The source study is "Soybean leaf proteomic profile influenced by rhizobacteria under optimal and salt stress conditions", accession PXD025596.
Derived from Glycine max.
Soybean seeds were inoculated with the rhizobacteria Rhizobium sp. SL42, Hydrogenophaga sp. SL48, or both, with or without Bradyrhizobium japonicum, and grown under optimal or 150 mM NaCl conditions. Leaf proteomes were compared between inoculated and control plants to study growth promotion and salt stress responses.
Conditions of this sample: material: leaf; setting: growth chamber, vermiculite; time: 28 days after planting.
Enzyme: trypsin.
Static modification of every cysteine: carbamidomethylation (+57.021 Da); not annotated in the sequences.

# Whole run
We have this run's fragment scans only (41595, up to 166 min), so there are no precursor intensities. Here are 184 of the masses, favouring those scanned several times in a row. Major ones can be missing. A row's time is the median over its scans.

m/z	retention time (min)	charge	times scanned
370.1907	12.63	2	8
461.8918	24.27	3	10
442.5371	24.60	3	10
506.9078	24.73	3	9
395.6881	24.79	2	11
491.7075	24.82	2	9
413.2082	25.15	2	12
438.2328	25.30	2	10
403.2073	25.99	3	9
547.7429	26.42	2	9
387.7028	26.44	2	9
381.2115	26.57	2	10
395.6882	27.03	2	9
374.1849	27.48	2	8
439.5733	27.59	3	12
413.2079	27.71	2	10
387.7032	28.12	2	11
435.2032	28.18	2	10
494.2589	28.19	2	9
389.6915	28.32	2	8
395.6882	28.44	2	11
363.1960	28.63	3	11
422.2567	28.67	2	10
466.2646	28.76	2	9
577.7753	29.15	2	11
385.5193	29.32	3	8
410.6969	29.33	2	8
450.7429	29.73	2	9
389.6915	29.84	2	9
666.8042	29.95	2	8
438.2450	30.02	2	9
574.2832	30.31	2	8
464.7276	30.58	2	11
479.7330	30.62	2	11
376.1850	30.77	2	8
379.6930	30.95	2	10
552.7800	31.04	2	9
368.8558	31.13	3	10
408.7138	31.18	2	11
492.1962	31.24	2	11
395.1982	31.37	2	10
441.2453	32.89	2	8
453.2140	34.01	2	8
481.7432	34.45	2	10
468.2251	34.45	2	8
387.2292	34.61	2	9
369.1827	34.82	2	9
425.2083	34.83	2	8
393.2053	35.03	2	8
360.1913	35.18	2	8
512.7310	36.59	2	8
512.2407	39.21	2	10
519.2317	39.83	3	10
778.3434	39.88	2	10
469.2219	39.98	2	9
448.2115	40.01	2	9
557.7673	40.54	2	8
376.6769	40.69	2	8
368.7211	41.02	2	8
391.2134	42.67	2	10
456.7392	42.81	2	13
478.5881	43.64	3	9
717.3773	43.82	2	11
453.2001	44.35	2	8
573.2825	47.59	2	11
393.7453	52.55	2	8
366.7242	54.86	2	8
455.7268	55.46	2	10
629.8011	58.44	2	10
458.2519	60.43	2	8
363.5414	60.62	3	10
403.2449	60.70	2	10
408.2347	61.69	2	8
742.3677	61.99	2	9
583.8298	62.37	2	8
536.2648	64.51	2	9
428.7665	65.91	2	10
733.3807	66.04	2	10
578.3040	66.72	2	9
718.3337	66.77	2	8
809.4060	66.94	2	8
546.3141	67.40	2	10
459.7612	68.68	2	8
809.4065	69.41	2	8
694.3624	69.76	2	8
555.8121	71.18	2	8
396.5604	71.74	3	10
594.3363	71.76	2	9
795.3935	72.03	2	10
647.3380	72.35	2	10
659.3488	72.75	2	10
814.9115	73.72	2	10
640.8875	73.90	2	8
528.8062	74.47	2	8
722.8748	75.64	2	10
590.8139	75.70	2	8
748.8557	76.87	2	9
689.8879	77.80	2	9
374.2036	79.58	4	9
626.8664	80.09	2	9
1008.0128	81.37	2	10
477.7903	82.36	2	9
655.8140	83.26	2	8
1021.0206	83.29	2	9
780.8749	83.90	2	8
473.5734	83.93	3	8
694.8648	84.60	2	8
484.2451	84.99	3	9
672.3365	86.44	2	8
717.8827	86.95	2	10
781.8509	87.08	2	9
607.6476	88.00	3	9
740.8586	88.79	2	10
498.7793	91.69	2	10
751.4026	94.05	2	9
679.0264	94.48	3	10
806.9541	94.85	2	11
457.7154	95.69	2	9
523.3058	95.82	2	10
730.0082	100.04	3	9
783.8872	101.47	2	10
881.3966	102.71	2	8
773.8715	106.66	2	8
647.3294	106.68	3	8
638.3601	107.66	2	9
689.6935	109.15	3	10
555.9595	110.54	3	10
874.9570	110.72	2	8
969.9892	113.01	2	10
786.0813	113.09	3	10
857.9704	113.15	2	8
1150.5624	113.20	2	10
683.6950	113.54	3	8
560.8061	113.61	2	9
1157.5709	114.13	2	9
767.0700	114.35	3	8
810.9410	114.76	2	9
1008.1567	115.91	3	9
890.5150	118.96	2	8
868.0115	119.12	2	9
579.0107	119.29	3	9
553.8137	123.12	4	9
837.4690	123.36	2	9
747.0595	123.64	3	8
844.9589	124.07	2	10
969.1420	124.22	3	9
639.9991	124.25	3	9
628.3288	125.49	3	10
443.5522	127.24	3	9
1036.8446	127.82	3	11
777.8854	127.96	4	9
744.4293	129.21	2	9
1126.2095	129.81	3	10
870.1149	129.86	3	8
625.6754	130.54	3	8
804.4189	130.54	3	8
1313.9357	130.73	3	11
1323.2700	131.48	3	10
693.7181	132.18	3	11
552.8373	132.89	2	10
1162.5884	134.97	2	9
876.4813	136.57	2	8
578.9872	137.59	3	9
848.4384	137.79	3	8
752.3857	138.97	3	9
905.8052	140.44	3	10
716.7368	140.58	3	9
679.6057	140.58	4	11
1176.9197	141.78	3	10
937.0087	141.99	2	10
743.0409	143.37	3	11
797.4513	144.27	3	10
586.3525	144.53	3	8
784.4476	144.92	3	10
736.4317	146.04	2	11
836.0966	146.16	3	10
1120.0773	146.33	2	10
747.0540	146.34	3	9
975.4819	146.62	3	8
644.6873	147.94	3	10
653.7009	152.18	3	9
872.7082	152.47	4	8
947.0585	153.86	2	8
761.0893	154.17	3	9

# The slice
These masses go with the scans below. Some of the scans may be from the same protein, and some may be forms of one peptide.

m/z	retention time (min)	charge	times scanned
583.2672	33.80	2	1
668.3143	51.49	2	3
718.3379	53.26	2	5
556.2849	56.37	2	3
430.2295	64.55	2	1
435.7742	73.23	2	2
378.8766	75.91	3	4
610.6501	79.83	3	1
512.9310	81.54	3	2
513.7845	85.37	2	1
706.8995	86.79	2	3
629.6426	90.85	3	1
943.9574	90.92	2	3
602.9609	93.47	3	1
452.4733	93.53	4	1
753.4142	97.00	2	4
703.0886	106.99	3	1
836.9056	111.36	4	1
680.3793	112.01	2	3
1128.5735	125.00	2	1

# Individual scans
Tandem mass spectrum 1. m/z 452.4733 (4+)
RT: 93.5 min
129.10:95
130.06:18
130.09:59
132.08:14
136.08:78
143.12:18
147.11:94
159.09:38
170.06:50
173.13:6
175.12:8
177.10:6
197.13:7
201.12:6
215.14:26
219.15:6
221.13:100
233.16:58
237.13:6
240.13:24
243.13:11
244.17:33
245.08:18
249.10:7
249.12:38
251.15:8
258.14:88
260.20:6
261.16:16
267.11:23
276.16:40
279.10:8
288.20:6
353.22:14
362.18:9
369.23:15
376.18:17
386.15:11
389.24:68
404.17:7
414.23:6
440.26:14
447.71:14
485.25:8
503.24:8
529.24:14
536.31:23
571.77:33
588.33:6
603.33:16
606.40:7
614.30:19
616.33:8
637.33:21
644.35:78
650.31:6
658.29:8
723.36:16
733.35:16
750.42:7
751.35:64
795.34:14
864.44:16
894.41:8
Fragment assignments: y1 +K 147.11 | y2 +E 276.16 | y3 +L 389.24 | y4 +F 536.31 | b2 +TF 249.12 | b4 +VH 485.25 | b4 2+ 243.13 | b5 +E 614.30 | b6 +H 751.35 | b6 2+ 376.18 | b7 +I 864.44 | b9 2+ +YD 571.77 | y1-H2O 129.10 | y1-NH3 130.09 | y2-H2O 258.14 | b6-H2O 733.35 | a2 221.13 | a6 723.36 | internal-FL-CO 233.16 | internal-VH 237.13 | internal-DE 245.08 | internal-HE-H2O 249.10 | internal-HI 251.15 | internal-FL 261.16 | internal-HE 267.11 | internal-YD 279.10 | internal-HEH-H2O 386.15 | internal-HEH 404.17 | internal-VHEH 503.24 | internal-HIYD 529.24 | immonium Y 136.08
Candidates, best first:
1. TFVHEHIYDEFLEK, 99%
Source protein: aldehyde dehydrogenase (NAD(+)) (ALDH2B4, I1KCH8)

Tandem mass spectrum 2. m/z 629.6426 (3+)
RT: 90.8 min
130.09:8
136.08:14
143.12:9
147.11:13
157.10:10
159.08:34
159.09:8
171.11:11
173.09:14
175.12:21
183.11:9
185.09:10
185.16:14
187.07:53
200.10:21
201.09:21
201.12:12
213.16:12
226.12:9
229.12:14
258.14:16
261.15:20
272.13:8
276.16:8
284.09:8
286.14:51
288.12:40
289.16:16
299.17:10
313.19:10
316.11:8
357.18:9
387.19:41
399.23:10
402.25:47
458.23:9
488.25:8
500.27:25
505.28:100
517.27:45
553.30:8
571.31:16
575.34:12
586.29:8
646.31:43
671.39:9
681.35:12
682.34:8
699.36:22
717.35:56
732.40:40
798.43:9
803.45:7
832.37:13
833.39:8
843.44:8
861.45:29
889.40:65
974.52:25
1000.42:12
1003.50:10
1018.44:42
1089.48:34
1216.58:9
Fragment assignments: y1 +R 175.12 | y2 +N 289.16 | y3 +I 402.25 | y4 +D 517.27 | y5 +E 646.31 | y6 +A 717.35 | y7 +D 832.37 | y8 +G 889.40 | y9 +E 1018.44 | y10 +A 1089.48 | b2 +TG 159.08 | b3 +E 288.12 | b4 +V 387.19 | b5 +I 500.27 | b6 +A 571.31 | b7 +Q 699.36 | b8 +V 798.43 | y2-NH3 272.13 | y9-H2O 1000.42 | b6-H2O 553.30 | b7-H2O 681.35 | b7-NH3 682.34 | internal-VA-CO 143.12 | internal-VA 171.11 | internal-AE-CO 173.09 | internal-VI-CO 185.16 | internal-AQ 200.10 | internal-AE 201.09 | internal-EV-CO 201.12 | internal-VI 213.16 | internal-EV 229.12 | internal-AQV 299.17 | internal-IAQ 313.19 | internal-DAE 316.11 | internal-VAEG 357.18
Candidates, best first:
1. TGEVIAQVAEGDAEDINR, 99%
Source protein: aldehyde dehydrogenase (NAD(+)) (ALDH2B4, I1KCH8)
Likely co-fragmented peptide: DAVLEGGIPFNK [z=2] - y1 147.11 | b2 187.07 | y2 261.15 | b3 286.14 | b4 399.23 | y4 505.28 | y7 732.40 | y8 861.45 | y9 974.52

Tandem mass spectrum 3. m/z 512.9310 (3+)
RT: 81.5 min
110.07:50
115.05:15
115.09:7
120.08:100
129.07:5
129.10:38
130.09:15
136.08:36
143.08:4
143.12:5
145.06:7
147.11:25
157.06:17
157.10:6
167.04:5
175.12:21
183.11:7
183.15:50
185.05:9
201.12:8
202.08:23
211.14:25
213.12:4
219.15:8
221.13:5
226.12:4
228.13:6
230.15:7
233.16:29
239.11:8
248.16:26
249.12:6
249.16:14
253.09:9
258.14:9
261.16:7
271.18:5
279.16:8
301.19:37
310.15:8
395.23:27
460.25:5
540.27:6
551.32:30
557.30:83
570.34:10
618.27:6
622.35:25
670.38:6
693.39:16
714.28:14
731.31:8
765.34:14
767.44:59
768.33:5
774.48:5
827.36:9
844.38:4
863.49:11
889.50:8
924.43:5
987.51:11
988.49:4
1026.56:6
Fragment assignments: y1 +K 147.11 | y2 +T 248.16 | y3 +F 395.23 | y5 +GV 551.32 | y6 +A 622.35 | y7 +A 693.39 | y9 +GL 863.49 | y10 +Y 1026.56 | b2 +SN 202.08 | b7 731.31 | y1-H2O 129.10 | y1-NH3 130.09 | y2-H2O 230.15 | b2-NH3 185.05 | b7-NH3 714.28 | b8-NH3 827.36 | internal-AA-CO 115.09 | internal-AG 129.07 | internal-AA 143.08 | internal-GV 157.10 | internal-FT-CO 221.13 | internal-AGV 228.13 | internal-TH 239.11 | internal-FT 249.12 | internal-ATH 310.15 | immonium H 110.07 | immonium F 120.08 | immonium Y 136.08
Candidates, best first:
1. SNATHYGLAAGVFTK, 99%
Source protein: aldehyde dehydrogenase (NAD(+)) (ALDH2B4, I1KCH8)
Likely co-fragmented peptide: SGLPLPGVER [z=2] - b2 145.06 | y1 175.12 | b3 258.14 | y4 460.25 | y5 557.30 | y7 767.44

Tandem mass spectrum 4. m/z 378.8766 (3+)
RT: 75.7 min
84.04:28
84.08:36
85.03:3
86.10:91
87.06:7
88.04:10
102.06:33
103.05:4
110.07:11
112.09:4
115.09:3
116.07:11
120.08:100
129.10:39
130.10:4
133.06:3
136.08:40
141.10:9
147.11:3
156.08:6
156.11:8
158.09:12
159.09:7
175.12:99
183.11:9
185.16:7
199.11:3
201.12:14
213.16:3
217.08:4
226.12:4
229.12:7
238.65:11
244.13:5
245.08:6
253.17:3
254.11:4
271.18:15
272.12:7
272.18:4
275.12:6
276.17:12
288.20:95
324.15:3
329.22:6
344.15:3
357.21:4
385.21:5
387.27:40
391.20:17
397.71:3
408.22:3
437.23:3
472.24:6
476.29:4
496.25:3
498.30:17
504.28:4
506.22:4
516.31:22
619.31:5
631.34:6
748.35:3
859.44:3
Fragment assignments: y1 +R 175.12 | y2 +I 288.20 | y3 +V 387.27 | y4 +E 516.31 | y5 +D 631.34 | y7 +DI 859.44 | b2 +FK 276.17 | b3 +D 391.20 | b4 +I 504.28 | b5 +D 619.31 | b6 +E 748.35 | y1-NH3 158.09 | y2-NH3 271.18 | y4-H2O 498.30 | b4-NH3 2+ 244.13 | b8-NH3 2+ 472.24 | a4 476.29 | internal-VI-CO 185.16 | internal-DI-CO 201.12 | internal-VI 213.16 | internal-DE-CO 217.08 | internal-DI 229.12 | internal-DE 245.08 | internal-DID 344.15 | internal-KDI 357.21 | immonium E-H2O 84.04 | immonium K-NH3 84.08 | immonium L/I 86.10 | immonium D 88.04 | immonium E 102.06 | immonium R-NH3 112.09 | immonium F 120.08
Candidates, best first:
1. FKDIDEVIR, 98%
Source protein: aldehyde dehydrogenase (NAD(+)) (ALDH2B4, I1KCH8)

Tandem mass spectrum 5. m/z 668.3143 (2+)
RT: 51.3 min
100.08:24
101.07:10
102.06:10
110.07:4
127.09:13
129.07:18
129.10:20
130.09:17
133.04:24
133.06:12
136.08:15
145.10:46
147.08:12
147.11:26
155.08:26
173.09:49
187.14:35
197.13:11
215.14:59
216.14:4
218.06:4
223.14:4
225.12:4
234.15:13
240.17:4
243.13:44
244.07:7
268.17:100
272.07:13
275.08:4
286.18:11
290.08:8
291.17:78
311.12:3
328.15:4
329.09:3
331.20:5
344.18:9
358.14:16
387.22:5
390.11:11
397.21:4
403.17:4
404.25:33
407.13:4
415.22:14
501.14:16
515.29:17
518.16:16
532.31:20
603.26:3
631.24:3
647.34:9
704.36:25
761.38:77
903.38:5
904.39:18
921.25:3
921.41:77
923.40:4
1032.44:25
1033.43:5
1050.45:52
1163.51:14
Fragment assignments: y1 +K 147.11 | y2 +S 234.15 | y3 +G 291.17 | y4 +I 404.25 | y5 +Q 532.31 | y6 +D 647.34 | y7 +G 704.36 | y8 +G 761.38 | y9 +C 921.41 | y10 +E 1050.45 | b2 +AT 173.09 | b3 +L 286.18 | b4 +E 415.22 | y1-H2O 129.10 | y1-NH3 130.09 | y4-NH3 387.22 | y5-NH3 515.29 | y9-NH3 904.39 | y10-H2O 1032.44 | y10-NH3 1033.43 | b2-H2O 155.08 | b3-H2O 268.17 | b4-H2O 397.21 | a2 145.10 | internal-TL-CO 187.14 | internal-TL-H2O 197.13 | internal-TL 215.14 | internal-CG 218.06 | internal-LE-H2O 225.12 | internal-LE 243.13 | internal-EC-H2O 272.07 | internal-CGG 275.08 | internal-EC 290.08 | internal-TLE 344.18 | internal-GGDQ 358.14 | internal-CGGD 390.11 | internal-LEC 403.17 | immonium Q 101.07 | immonium E 102.06 | immonium C(cam) 133.04
Candidates, best first:
1. ATLECGGDQIGSK, 99%
Source protein: aldehyde dehydrogenase (NAD(+)) (ALDH2B4, I1KCH8)

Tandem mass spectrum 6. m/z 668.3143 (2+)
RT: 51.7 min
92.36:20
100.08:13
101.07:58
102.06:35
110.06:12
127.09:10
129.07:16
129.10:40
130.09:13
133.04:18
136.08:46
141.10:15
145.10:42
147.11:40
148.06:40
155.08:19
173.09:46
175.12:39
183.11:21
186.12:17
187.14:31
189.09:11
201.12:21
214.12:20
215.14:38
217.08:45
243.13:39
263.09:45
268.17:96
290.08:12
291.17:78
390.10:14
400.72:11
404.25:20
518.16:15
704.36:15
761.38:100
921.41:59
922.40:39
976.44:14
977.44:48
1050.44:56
The same precursor as scan 5 and at about the same time. The peaks in common include scan 5's b2, y1, y3, y4, y7, y8, y9 and y10.
Fragment assignments: y1 +K 147.11 | y3 +GS 291.17 | y4 +I 404.25 | y7 +GDQ 704.36 | y8 +G 761.38 | y9 +C 921.41 | y10 +E 1050.44 | b2 +AT 173.09 | y1-H2O 129.10 | y1-NH3 130.09 | b2-H2O 155.08 | b3-H2O 268.17 | a2 145.10 | internal-TL-CO 187.14 | internal-TL 215.14 | internal-LE 243.13 | internal-EC 290.08 | internal-CGGD 390.10 | immonium Q 101.07 | immonium E 102.06 | immonium C(cam) 133.04
Candidates, best first:
1. ATLECGGDQIGSK, 99%
Source protein: aldehyde dehydrogenase (NAD(+)) (ALDH2B4, I1KCH8)

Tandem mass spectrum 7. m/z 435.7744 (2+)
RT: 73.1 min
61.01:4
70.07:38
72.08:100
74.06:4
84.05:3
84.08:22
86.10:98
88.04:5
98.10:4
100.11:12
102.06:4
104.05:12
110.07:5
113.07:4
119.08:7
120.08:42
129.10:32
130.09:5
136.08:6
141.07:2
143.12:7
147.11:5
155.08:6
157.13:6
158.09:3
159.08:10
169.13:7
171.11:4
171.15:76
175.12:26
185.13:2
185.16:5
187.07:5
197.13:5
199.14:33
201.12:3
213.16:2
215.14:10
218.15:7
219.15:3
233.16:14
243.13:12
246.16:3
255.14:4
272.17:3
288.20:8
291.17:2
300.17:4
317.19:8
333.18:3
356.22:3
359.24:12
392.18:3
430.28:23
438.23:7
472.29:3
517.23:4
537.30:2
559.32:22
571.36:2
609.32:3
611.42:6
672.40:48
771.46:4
Fragment assignments: y1 +R 175.12 | y2 +A 246.16 | y3 +A 317.19 | y4 +L 430.28 | y5 +E 559.32 | y6 +L 672.40 | b2 +VV 199.14 | y1-NH3 158.09 | y3-NH3 300.17 | a2 171.15 | internal-LA-CO 157.13 | internal-LA 185.13 | internal-VL-CO 185.16 | internal-VL 213.16 | internal-LE-CO 215.14 | internal-LE 243.13 | internal-LEL 356.22 | immonium V 72.08 | immonium E-H2O 84.05 | immonium L/I 86.10 | immonium E 102.06
Candidates, best first:
1. VVLELAAR, 99%
Source protein: a variant or close relative of aldehyde dehydrogenase (NAD(+)) (ALDH2B4, I1KCH8)

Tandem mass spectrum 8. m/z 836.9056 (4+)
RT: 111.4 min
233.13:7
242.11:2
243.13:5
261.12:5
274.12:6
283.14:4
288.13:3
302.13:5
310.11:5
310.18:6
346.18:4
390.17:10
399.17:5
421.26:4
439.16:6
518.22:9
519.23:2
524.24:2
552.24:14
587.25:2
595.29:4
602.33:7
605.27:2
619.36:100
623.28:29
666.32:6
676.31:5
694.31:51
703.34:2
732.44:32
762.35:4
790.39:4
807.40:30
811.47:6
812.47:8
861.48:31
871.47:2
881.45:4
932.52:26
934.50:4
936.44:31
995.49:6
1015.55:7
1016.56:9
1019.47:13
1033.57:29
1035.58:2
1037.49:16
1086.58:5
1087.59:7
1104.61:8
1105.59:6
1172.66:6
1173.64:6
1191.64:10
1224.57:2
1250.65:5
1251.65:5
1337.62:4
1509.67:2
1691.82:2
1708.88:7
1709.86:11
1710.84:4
Fragment assignments: y3 +FVR 421.26 | y5 +PT 619.36 | y5 2+ 310.18 | y6 +L 732.44 | y7 +E 861.48 | y8 +A 932.52 | y9 +T 1033.57 | y10 +A 1104.61 | y11 +S 1191.64 | b3 +HGD 310.11 | b4 +E 439.16 | b5 +L 552.24 | b6 +A 623.28 | b7 +A 694.31 | b8 +L 807.40 | b9 +E 936.44 | b10 +T 1037.49 | b12 +WN 1337.62 | y5-NH3 602.33 | y9-H2O 1015.55 | y15-NH3 1691.82 | b6-H2O 605.27 | b7-H2O 676.31 | b10-H2O 1019.47 | a5 524.24 | a6 595.29 | a7 666.32 | internal-PY-CO 233.13 | internal-EL 243.13 | internal-PY 261.12 | internal-TW 288.13 | internal-TAE 302.13 | internal-PTF 346.18 | internal-PYE 390.17 | internal-PYEQ 518.22 | y9-H2O M+1 1016.56
Candidates, best first:
1. HGDELAALETWNNGKPYEQSATAELPTFVR, 90%
Source protein: aldehyde dehydrogenase (NAD(+)) (ALDH2B4, I1KCH8)

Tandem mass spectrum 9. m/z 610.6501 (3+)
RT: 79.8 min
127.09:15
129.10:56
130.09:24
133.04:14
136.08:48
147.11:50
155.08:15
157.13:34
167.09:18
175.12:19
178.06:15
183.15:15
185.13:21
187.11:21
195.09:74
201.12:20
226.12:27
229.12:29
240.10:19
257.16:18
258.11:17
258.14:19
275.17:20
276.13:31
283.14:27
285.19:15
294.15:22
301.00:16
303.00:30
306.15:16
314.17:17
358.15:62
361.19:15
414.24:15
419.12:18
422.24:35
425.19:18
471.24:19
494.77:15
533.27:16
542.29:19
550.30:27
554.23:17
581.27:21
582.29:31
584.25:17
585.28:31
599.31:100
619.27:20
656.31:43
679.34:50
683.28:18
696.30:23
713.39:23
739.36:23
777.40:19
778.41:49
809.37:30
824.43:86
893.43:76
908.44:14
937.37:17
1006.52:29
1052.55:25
Fragment assignments: y1 +K 147.11 | y2 +Q 275.17 | y3 +F 422.24 | y4 +Q 550.30 | y5 +E 679.34 | y6 +V 778.41 | y7 +D 893.43 | y8 +I 1006.52 | b3 +KGV 285.19 | b4 +E 414.24 | b5 +Q 542.29 | b6 +G 599.31 | b8 +PQ 824.43 | y1-H2O 129.10 | y1-NH3 130.09 | y2-H2O 257.16 | y2-NH3 258.14 | y4-NH3 533.27 | b6-NH3 582.29 | internal-QGP 283.14
Candidates, best first:
1. KGVEQGPQIDVEQFQK, 99%
Source protein: aldehyde dehydrogenase (NAD(+)) (ALDH2B4, I1KCH8)
Likely co-fragmented peptide: GHYLNATAGTCEEMM[Oxidation]K [z=3] - b2 195.09 | y2 294.15 | b3 358.15 | y3 425.19 | b4 471.24 | y4 554.23 | b6 656.31 | y5 683.28

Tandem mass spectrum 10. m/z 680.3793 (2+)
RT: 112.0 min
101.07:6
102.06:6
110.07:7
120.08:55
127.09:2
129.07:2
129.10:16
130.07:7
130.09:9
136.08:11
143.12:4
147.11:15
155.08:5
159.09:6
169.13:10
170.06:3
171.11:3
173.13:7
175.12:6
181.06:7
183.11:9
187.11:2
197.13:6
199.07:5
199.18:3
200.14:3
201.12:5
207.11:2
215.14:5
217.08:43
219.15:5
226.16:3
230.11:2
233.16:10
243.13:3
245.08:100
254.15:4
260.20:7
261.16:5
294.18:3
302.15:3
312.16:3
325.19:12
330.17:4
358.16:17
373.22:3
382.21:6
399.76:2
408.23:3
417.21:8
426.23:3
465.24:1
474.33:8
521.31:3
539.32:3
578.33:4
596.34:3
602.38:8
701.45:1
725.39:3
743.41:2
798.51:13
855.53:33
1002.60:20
Fragment assignments: y1 +K 147.11 | y2 +L 260.20 | y4 +TI 474.33 | y5 +Q 602.38 | y7 +PV 798.51 | y7 2+ 399.76 | y8 +G 855.53 | y9 +F 1002.60 | b2 +DE 245.08 | b3 +I 358.16 | y1-H2O 129.10 | y1-NH3 130.09 | a2 217.08 | a3 330.17 | internal-GP-CO 127.09 | internal-GP 155.08 | internal-PV-CO 169.13 | internal-PV 197.13 | internal-TI 215.14 | internal-QT 230.11 | internal-IF-CO 233.16 | internal-EI 243.13 | internal-GPV 254.15 | internal-IF 261.16 | internal-FGP 302.15 | internal-PVQ 325.19 | internal-PVQT 426.23 | internal-PVQTI 539.32 | immonium Q 101.07 | immonium E 102.06 | immonium F 120.08
Candidates, best first:
1. DEIFGPVQTILK, 99%
Source protein: aldehyde dehydrogenase (NAD(+)) (ALDH2B4, I1KCH8)

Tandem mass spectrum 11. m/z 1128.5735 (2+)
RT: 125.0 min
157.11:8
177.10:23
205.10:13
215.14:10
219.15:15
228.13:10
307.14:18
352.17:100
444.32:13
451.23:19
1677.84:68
Fragment assignments: y4 444.32 | y15 1677.84 | b2 +GF 205.10 | b3 +F 352.17 | b4 +V 451.23 | a2 177.10 | internal-VQ 228.13
Candidates, best first:
1. GFFVQPTVFSNVQDDMLIAK, 90%
Source protein: aldehyde dehydrogenase (NAD(+)) (ALDH2B4, I1KCH8)

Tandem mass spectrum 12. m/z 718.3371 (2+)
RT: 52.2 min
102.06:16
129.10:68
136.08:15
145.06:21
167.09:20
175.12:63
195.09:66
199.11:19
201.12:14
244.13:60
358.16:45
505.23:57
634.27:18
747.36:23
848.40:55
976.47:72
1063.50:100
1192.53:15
Fragment assignments: y1 +R 175.12 | y5 505.23 | y6 +E 634.27 | y7 +L 747.36 | y8 +T 848.40 | y10 +GA 976.47 | y11 +S 1063.50 | y12 +E 1192.53 | b2 +SG 145.06 | b3 +V 244.13 | immonium E 102.06
Candidates, best first:
1. SGVESGATLETGGDR, 99%
Source protein: a variant or close relative of aldehyde dehydrogenase (NAD(+)) (ALDH2B4, I1KCH8)

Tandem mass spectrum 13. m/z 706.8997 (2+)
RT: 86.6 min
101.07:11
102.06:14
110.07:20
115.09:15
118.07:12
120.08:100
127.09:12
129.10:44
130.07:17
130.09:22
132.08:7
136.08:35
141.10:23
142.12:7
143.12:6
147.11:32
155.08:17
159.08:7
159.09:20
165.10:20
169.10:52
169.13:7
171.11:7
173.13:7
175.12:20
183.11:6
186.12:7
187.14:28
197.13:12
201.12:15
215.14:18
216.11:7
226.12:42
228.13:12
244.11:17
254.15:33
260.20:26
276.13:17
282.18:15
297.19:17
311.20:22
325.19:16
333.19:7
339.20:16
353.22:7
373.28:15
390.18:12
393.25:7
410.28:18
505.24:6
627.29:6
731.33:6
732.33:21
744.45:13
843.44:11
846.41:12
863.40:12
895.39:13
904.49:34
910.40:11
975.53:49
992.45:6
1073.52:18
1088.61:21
Fragment assignments: y1 +K 147.11 | y2 +L 260.20 | y3 +I 373.28 | y7 744.45 | y8 +C 904.49 | y9 +A 975.53 | y10 +L 1088.61 | b3 +VGP 254.15 | b4 +A 325.19 | y1-NH3 130.09 | a2 129.10 | a4 297.19 | internal-GPA 226.12 | internal-PAL 282.18 | internal-GPAL 339.20 | internal-PALA 353.22
Candidates, best first:
1. VGPALACGNTVILK, 95%
Source protein: aldehyde dehydrogenase (NAD(+)) (ALDH2B4, I1KCH8)

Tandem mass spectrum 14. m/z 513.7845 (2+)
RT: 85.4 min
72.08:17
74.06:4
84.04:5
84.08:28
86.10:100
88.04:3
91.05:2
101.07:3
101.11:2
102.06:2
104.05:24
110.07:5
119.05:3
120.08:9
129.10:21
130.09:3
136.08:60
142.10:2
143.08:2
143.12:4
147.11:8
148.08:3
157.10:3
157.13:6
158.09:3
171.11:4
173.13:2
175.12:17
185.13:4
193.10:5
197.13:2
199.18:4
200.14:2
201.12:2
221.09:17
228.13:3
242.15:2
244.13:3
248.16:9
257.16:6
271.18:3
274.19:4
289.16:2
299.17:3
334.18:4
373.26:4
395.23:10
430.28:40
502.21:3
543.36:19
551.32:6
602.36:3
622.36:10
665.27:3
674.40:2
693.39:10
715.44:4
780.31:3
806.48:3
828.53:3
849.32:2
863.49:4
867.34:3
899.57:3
Compared with scan 3, this peptide measures about 510.22 Da lighter. Recurring here: scan 3's y1, y2, y3, y5, y6, y7 and y9. Moved by the same mass: scan 3's b7 to 221.09 (b2 here).
Fragment assignments: y1 +K 147.11 | y2 +T 248.16 | y3 +F 395.23 | y5 +GV 551.32 | y6 +A 622.36 | y7 +A 693.39 | y8 +L 806.48 | y9 +G 863.49 | b2 +YG 221.09 | b3 +L 334.18 | y1-H2O 129.10 | y1-NH3 130.09 | a2 193.10 | internal-AA 143.08 | internal-GL-CO 143.12 | internal-GV 157.10 | internal-LA-CO 157.13 | internal-GL 171.11 | internal-LA 185.13 | internal-AGV 228.13 | internal-GLA 242.15 | internal-AAGV 299.17 | immonium V 72.08 | immonium T 74.06 | immonium K-NH3 84.08 | immonium L/I 86.10 | immonium K 101.11 | immonium F 120.08 | immonium Y 136.08
Candidates, best first:
1. YGLAAGVFTK, 99%
Source protein: aldehyde dehydrogenase (NAD(+)) (ALDH2B4, I1KCH8)
Likely co-fragmented peptide: KDEEYDSMLGVVR [z=3] - y1 175.12 | b2 244.13 | y2 274.19 | y3 373.26 | y4 430.28 | b4 502.21 | y5 543.36 | b5 665.27 | y6 674.40 | b6 780.31 | b7 867.34

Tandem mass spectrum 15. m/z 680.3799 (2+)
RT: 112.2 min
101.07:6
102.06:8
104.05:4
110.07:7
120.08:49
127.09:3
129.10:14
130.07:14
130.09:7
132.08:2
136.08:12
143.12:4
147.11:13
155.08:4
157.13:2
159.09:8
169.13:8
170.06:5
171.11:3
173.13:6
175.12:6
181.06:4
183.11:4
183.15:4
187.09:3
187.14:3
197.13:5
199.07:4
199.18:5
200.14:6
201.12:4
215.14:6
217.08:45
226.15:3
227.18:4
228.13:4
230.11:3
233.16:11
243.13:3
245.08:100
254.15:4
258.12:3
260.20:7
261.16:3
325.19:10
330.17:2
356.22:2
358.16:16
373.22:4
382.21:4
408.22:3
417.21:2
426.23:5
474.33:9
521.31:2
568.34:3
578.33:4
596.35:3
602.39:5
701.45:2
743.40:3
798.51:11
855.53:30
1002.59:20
Same precursor as scan 10 and at about the same time. The peaks in common include that scan's b3, y1, y2, y4, y5, y7, y8 and y9.
Fragment assignments: y1 +K 147.11 | y2 +L 260.20 | y4 +TI 474.33 | y5 +Q 602.39 | y6 +V 701.45 | y7 +P 798.51 | y8 +G 855.53 | y9 +F 1002.59 | b2 +DE 245.08 | b3 +I 358.16 | y1-H2O 129.10 | y1-NH3 130.09 | a2 217.08 | a3 330.17 | internal-GP-CO 127.09 | internal-GP 155.08 | internal-PV-CO 169.13 | internal-TI-CO 187.14 | internal-PV 197.13 | internal-IL-CO 199.18 | internal-VQ-CO 200.14 | internal-TI 215.14 | internal-IL 227.18 | internal-VQ 228.13 | internal-QT 230.11 | internal-IF-CO 233.16 | internal-EI 243.13 | internal-GPV 254.15 | internal-IF 261.16 | internal-PVQ 325.19 | internal-GPVQ 382.21 | internal-PVQT 426.23 | immonium Q 101.07 | immonium E 102.06 | immonium F 120.08
Candidates, best first:
1. DEIFGPVQTILK, 99%
Source protein: aldehyde dehydrogenase (NAD(+)) (ALDH2B4, I1KCH8)

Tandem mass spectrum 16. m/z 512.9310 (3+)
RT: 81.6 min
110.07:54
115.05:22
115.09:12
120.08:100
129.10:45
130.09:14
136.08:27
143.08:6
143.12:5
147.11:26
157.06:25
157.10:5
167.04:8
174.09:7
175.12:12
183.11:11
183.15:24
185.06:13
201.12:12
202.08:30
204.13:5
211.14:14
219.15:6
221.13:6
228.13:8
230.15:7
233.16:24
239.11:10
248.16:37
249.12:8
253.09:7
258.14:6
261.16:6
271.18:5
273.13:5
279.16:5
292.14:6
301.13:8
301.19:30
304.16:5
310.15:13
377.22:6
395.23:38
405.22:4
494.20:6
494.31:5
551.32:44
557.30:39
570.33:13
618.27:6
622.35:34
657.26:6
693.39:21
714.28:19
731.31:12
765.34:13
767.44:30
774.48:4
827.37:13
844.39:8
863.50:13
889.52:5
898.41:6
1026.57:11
Same precursor as scan 3 and at about the same time. Recurring here: that scan's y1, y2, y3, y5, y6, y7, y9 and y10.
Fragment assignments: y1 +K 147.11 | y2 +T 248.16 | y3 +F 395.23 | y5 +GV 551.32 | y6 +A 622.35 | y7 +A 693.39 | y9 +GL 863.50 | y10 +Y 1026.57 | b2 +SN 202.08 | b7 731.31 | b8 +L 844.39 | y1-H2O 129.10 | y1-NH3 130.09 | y2-H2O 230.15 | y3-H2O 377.22 | b2-NH3 185.06 | b5-NH3 494.20 | b6-NH3 657.26 | b7-NH3 714.28 | b8-NH3 827.37 | b9-NH3 898.41 | a2 174.09 | internal-AA-CO 115.09 | internal-AA 143.08 | internal-GV 157.10 | internal-FT-CO 221.13 | internal-AGV 228.13 | internal-TH 239.11 | internal-FT 249.12 | internal-HY-CO 273.13 | internal-ATH-H2O 292.14 | internal-HY 301.13 | internal-GVF 304.16 | internal-ATH 310.15 | internal-YGLA 405.22 | immonium H 110.07 | immonium F 120.08 | immonium Y 136.08
Candidates, best first:
1. SNATHYGLAAGVFTK, 98%
Source protein: aldehyde dehydrogenase (NAD(+)) (ALDH2B4, I1KCH8)

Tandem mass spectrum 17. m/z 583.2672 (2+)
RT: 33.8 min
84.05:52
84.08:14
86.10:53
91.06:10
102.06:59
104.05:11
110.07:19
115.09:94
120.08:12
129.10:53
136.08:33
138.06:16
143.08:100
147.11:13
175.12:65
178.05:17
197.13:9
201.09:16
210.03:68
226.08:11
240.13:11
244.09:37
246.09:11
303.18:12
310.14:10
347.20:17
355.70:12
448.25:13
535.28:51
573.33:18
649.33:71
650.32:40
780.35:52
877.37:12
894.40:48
Fragment assignments: y1 +R 175.12 | y3 +TA 347.20 | y4 +T 448.25 | y5 +S 535.28 | y6 +N 649.33 | y7 +M 780.35 | y8 +N 894.40 | b2 +AA 143.08 | y8-NH3 877.37 | a2 115.09 | internal-AE 201.09 | internal-EN-H2O 226.08 | internal-EN 244.09 | internal-NM 246.09 | immonium E-H2O 84.05 | immonium E 102.06 | immonium M 104.05
Candidates, best first:
1. AAENMNSTTAR, 99%
Source protein: peptide-methionine (S)-S-oxide reductase (LOC100796273, I1KY75)

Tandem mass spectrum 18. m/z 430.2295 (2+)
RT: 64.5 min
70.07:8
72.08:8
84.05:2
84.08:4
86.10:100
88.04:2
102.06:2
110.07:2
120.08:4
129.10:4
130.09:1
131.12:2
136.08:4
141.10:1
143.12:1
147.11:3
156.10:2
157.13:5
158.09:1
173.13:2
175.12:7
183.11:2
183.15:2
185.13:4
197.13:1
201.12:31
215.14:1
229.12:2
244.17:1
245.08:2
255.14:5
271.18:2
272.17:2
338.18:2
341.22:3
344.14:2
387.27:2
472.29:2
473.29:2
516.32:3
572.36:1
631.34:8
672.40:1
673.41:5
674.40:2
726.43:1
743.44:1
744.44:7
Compared with scan 4, the neutral mass is about 275.16 Da lighter. Shared peaks include scan 4's y1, y3, y4 and y5. Moved by the same mass: scan 4's b4 to 229.12 (b2 here), b5 to 344.14 (b3 here).
Fragment assignments: y1 +R 175.12 | y3 +VI 387.27 | y4 +E 516.32 | y5 +D 631.34 | b2 +DI 229.12 | b3 +D 344.14 | y1-NH3 158.09 | y2-NH3 271.18 | a1 88.04 | a2 201.12 | internal-DE 245.08 | immonium V 72.08 | immonium E-H2O 84.05 | immonium L/I 86.10 | immonium E 102.06
Candidates, best first:
1. DIDEVIR, 85%
Source protein: aldehyde dehydrogenase (NAD(+)) (ALDH2B4, I1KCH8)

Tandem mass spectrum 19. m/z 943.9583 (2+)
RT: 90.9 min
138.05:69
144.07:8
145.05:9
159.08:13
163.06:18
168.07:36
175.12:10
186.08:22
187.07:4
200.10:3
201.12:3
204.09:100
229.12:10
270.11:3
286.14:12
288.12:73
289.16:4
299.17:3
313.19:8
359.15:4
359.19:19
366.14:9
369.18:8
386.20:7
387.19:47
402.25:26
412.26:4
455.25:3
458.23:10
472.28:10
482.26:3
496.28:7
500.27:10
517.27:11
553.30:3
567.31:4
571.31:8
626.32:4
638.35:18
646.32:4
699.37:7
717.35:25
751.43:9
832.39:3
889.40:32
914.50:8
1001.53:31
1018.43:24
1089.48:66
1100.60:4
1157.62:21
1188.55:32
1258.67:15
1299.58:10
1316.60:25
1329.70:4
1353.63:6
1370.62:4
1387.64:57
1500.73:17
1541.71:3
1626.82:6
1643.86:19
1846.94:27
Same neutral mass as scan 2, in a different charge state and at about the same time. Recurring here: that scan's y3, y4, y5, y6, y7, y8, y9 and y10.
Fragment assignments: y1 +R 175.12 | y2 +N 289.16 | y3 +I 402.25 | y4 +D 517.27 | y5 +E 646.32 | y6 +A 717.35 | y7 +D 832.39 | y8 +G 889.40 | y9 +E 1018.43 | y10 +A 1089.48 | y11 +V 1188.55 | y12 +Q 1316.60 | y13 +A 1387.64 | y14 +I 1500.73 | b2 +TG 159.08 | b3 +E 288.12 | b4 +V 387.19 | b5 +I 500.27 | b6 +A 571.31 | b7 +Q 699.37 | y12-NH3 1299.58 | b3-H2O 270.11 | b4-H2O 369.18 | b5-H2O 482.26 | b6-H2O 553.30 | b14-NH3 1353.63 | a4 359.19 | a5 472.28 | internal-GE 187.07 | internal-AQ 200.10 | internal-EV-CO 201.12 | internal-EV 229.12 | internal-GEV 286.14 | internal-AQV 299.17 | internal-IAQ 313.19 | internal-VIAQ 412.26
Candidates, best first:
1. TGEVIAQVAEGDAEDINR, 99%
Source protein: aldehyde dehydrogenase (NAD(+)) (ALDH2B4, I1KCH8)

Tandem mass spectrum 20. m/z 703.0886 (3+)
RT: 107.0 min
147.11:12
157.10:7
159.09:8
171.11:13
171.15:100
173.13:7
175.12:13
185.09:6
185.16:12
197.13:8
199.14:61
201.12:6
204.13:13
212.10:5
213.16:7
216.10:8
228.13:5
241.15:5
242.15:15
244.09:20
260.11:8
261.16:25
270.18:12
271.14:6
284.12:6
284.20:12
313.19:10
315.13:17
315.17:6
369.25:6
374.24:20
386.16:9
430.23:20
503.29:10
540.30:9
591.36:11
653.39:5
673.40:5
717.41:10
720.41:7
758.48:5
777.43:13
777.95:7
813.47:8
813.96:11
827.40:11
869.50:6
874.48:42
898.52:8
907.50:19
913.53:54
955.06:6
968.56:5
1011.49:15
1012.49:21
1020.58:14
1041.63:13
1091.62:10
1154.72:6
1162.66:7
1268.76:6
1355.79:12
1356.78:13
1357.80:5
Fragment assignments: y1 +K 147.11 | y2 +G 204.13 | y3 +G 261.16 | y4 +L 374.24 | y5 +E 503.29 | y7 +TL 717.41 | y9 +PV 913.53 | y10 +K 1041.63 | y11 +L 1154.72 | y12 +N 1268.76 | y13 +S 1355.79 | y15 2+ +AQ 777.95 | y16 2+ +A 813.47 | y18 2+ +GL 898.52 | y19 2+ +L 955.06 | b2 +VV 199.14 | b4 +LG 369.25 | a2 171.15 | internal-LG 171.11 | internal-VT-CO 173.13 | internal-VL-CO 185.16 | internal-PV 197.13 | internal-VT 201.12 | internal-VL 213.16 | internal-QS 216.10 | internal-NL 228.13 | internal-GLA 242.15 | internal-VLG 270.18 | internal-AAQ 271.14 | internal-LGL 284.20 | internal-GLAA 313.19 | internal-SNL 315.17 | internal-PVTLE 540.30 | internal-PVTLEL 653.39 | y16 2+ M+1 813.96
Candidates, best first:
1. VVLGLAAQSNLKPVTLELGGK, 99%
Source protein: aldehyde dehydrogenase (NAD(+)) (ALDH2B4, I1KCH8)

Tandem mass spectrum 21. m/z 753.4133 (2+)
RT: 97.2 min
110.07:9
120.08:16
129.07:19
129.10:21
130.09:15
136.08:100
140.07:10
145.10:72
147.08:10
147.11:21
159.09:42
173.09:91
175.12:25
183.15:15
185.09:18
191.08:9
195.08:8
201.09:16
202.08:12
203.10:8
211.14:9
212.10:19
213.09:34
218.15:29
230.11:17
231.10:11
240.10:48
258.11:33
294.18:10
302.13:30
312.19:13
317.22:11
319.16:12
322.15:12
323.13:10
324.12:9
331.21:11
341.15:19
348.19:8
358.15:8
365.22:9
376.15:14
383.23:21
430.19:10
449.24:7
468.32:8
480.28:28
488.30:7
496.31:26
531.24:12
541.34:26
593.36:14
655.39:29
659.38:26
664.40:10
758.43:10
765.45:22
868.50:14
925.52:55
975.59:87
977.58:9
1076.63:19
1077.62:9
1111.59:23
Fragment assignments: y1 +K 147.11 | y2 +A 218.15 | y3 +V 317.22 | y4 +Y 480.28 | y5 +L 593.36 | y6 +A 664.40 | y7 +T 765.45 | y7 2+ 383.23 | y9 +PL 975.59 | y9 2+ 488.30 | y10 +T 1076.63 | b2 +TA 173.09 | b3 +E 302.13 | b4 +Q 430.19 | b5 +T 531.24 | y1-H2O 129.10 | y1-NH3 130.09 | a2 145.10 | internal-PL-CO 183.15 | internal-AE 201.09 | internal-PL 211.14 | internal-QT-H2O 212.10 | internal-QT 230.11 | internal-EQ-H2O 240.10 | internal-EQ 258.11 | internal-TPL-H2O 294.18 | internal-TPL 312.19 | internal-ALY 348.19 | internal-TALY 449.24 | internal-PLTAL 496.31 | internal-PLTALY 659.38 | immonium Y 136.08
Candidates, best first:
1. TAEQTPLTALYVAK, 99%
Source protein: aldehyde dehydrogenase (NAD(+)) (ALDH2B4, I1KCH8)

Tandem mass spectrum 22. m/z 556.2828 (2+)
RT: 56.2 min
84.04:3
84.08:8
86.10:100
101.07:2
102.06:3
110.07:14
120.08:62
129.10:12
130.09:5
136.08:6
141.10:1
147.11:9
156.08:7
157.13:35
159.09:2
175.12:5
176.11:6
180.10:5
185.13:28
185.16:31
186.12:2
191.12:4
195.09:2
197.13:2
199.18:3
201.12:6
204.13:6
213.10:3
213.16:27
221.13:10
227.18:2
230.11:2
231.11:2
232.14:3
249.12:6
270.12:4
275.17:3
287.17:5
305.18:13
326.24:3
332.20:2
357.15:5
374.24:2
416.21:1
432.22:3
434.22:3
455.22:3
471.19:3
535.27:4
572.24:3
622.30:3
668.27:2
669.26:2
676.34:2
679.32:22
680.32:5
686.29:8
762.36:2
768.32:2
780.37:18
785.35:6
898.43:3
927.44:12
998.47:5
Fragment assignments: y1 +K 147.11 | y2 +G 204.13 | y3 +T 305.18 | y4 +E 434.22 | y5 +T 535.27 | y6 +S 622.30 | y7 +G 679.32 | y8 +T 780.37 | y9 +F 927.44 | y10 +A 998.47 | b2 +LA 185.13 | b3 +F 332.20 | y1-H2O 129.10 | y1-NH3 130.09 | y2-H2O 186.12 | y3-H2O 287.17 | y4-H2O 416.21 | y8-H2O 762.36 | y9-H2O 2+ 455.22 | a2 157.13 | internal-FT-CO 221.13 | internal-FT-H2O 231.11 | internal-FT 249.12 | immonium E-H2O 84.04 | immonium K-NH3 84.08 | immonium L/I 86.10 | immonium E 102.06 | immonium F 120.08
Candidates, best first:
1. LAFTGSTETGK, 99%
Source protein: aldehyde dehydrogenase (NAD(+)) (ALDH2B4, I1KCH8)

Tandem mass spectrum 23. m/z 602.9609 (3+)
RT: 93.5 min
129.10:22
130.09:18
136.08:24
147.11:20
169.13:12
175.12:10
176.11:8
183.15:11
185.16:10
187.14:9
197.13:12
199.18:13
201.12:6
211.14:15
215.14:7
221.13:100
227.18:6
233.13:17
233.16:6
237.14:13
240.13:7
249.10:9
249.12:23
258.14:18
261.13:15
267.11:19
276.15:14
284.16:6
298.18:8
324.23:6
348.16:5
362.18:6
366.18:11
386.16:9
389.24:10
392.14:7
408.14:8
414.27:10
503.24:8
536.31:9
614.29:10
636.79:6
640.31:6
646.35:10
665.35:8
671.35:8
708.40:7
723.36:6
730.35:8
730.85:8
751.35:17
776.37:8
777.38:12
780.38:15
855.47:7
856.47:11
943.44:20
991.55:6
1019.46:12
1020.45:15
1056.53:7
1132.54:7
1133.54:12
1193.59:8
The same neutral mass as scan 1, in a different charge state and at about the same time. The peaks in common include that scan's b2, b5, b6, y1, y2, y3 and y4.
Fragment assignments: y1 +K 147.11 | y2 +E 276.15 | y3 +L 389.24 | y4 +F 536.31 | y5 +E 665.35 | y6 +D 780.38 | y7 +Y 943.44 | y8 +I 1056.53 | y9 +H 1193.59 | y11 2+ +HE 730.35 | b2 +TF 249.12 | b5 +VHE 614.29 | b6 +H 751.35 | y1-H2O 129.10 | y1-NH3 130.09 | y2-H2O 258.14 | a2 221.13 | a6 723.36 | internal-VH 237.14 | internal-HE-H2O 249.10 | internal-HE 267.11 | internal-VHE 366.18 | internal-DEF 392.14 | internal-YDE 408.14 | internal-VHEH 503.24 | immonium Y 136.08 | y11 2+ M+1 730.85
Candidates, best first:
1. TFVHEHIYDEFLEK, 99%
Source protein: aldehyde dehydrogenase (NAD(+)) (ALDH2B4, I1KCH8)
Likely co-fragmented peptide: M[Oxidation]LSPLILGADHYETAR [z=3] - y1 175.12 | b2 261.13 | b3 348.16 | y6 776.37 | y9 1019.46 | y10 1132.54

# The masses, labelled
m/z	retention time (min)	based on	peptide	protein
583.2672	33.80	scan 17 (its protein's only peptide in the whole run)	AAENMNSTTAR	peptide-methionine (S)-S-oxide reductase (I1KY75) (rests on one peptide)
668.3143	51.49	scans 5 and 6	ATLECGGDQIGSK	ALDH2B4
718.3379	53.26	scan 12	SGVESGATLETGGDR	a variant or close relative of ALDH2B4
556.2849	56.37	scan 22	LAFTGSTETGK	ALDH2B4
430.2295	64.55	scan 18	DIDEVIR	ALDH2B4
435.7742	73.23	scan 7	VVLELAAR	a variant or close relative of ALDH2B4
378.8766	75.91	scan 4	FKDIDEVIR	ALDH2B4
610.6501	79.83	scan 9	KGVEQGPQIDVEQFQK	ALDH2B4
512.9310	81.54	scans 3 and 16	SNATHYGLAAGVFTK	ALDH2B4
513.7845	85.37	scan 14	YGLAAGVFTK	ALDH2B4
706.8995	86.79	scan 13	VGPALACGNTVILK	ALDH2B4
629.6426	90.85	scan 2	TGEVIAQVAEGDAEDINR	ALDH2B4
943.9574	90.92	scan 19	TGEVIAQVAEGDAEDINR	ALDH2B4
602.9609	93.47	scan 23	TFVHEHIYDEFLEK	ALDH2B4
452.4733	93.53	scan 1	TFVHEHIYDEFLEK	ALDH2B4
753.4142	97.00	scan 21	TAEQTPLTALYVAK	ALDH2B4
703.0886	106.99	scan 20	VVLGLAAQSNLKPVTLELGGK	ALDH2B4
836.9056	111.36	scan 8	HGDELAALETWNNGKPYEQSATAELPTFVR	ALDH2B4
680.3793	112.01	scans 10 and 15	DEIFGPVQTILK	ALDH2B4
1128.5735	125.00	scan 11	GFFVQPTVFSNVQDDMLIAK	ALDH2B4

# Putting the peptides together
- Scans 1, 2, 3, 4, 5, 6, 7, 8, 9, 10, 11, 12, 13, 14, 15, 16, 18, 19, 20, 21, 22 and 23: 17 peptides of aldehyde dehydrogenase (NAD(+)) (ALDH2B4, I1KCH8) or of its close relatives.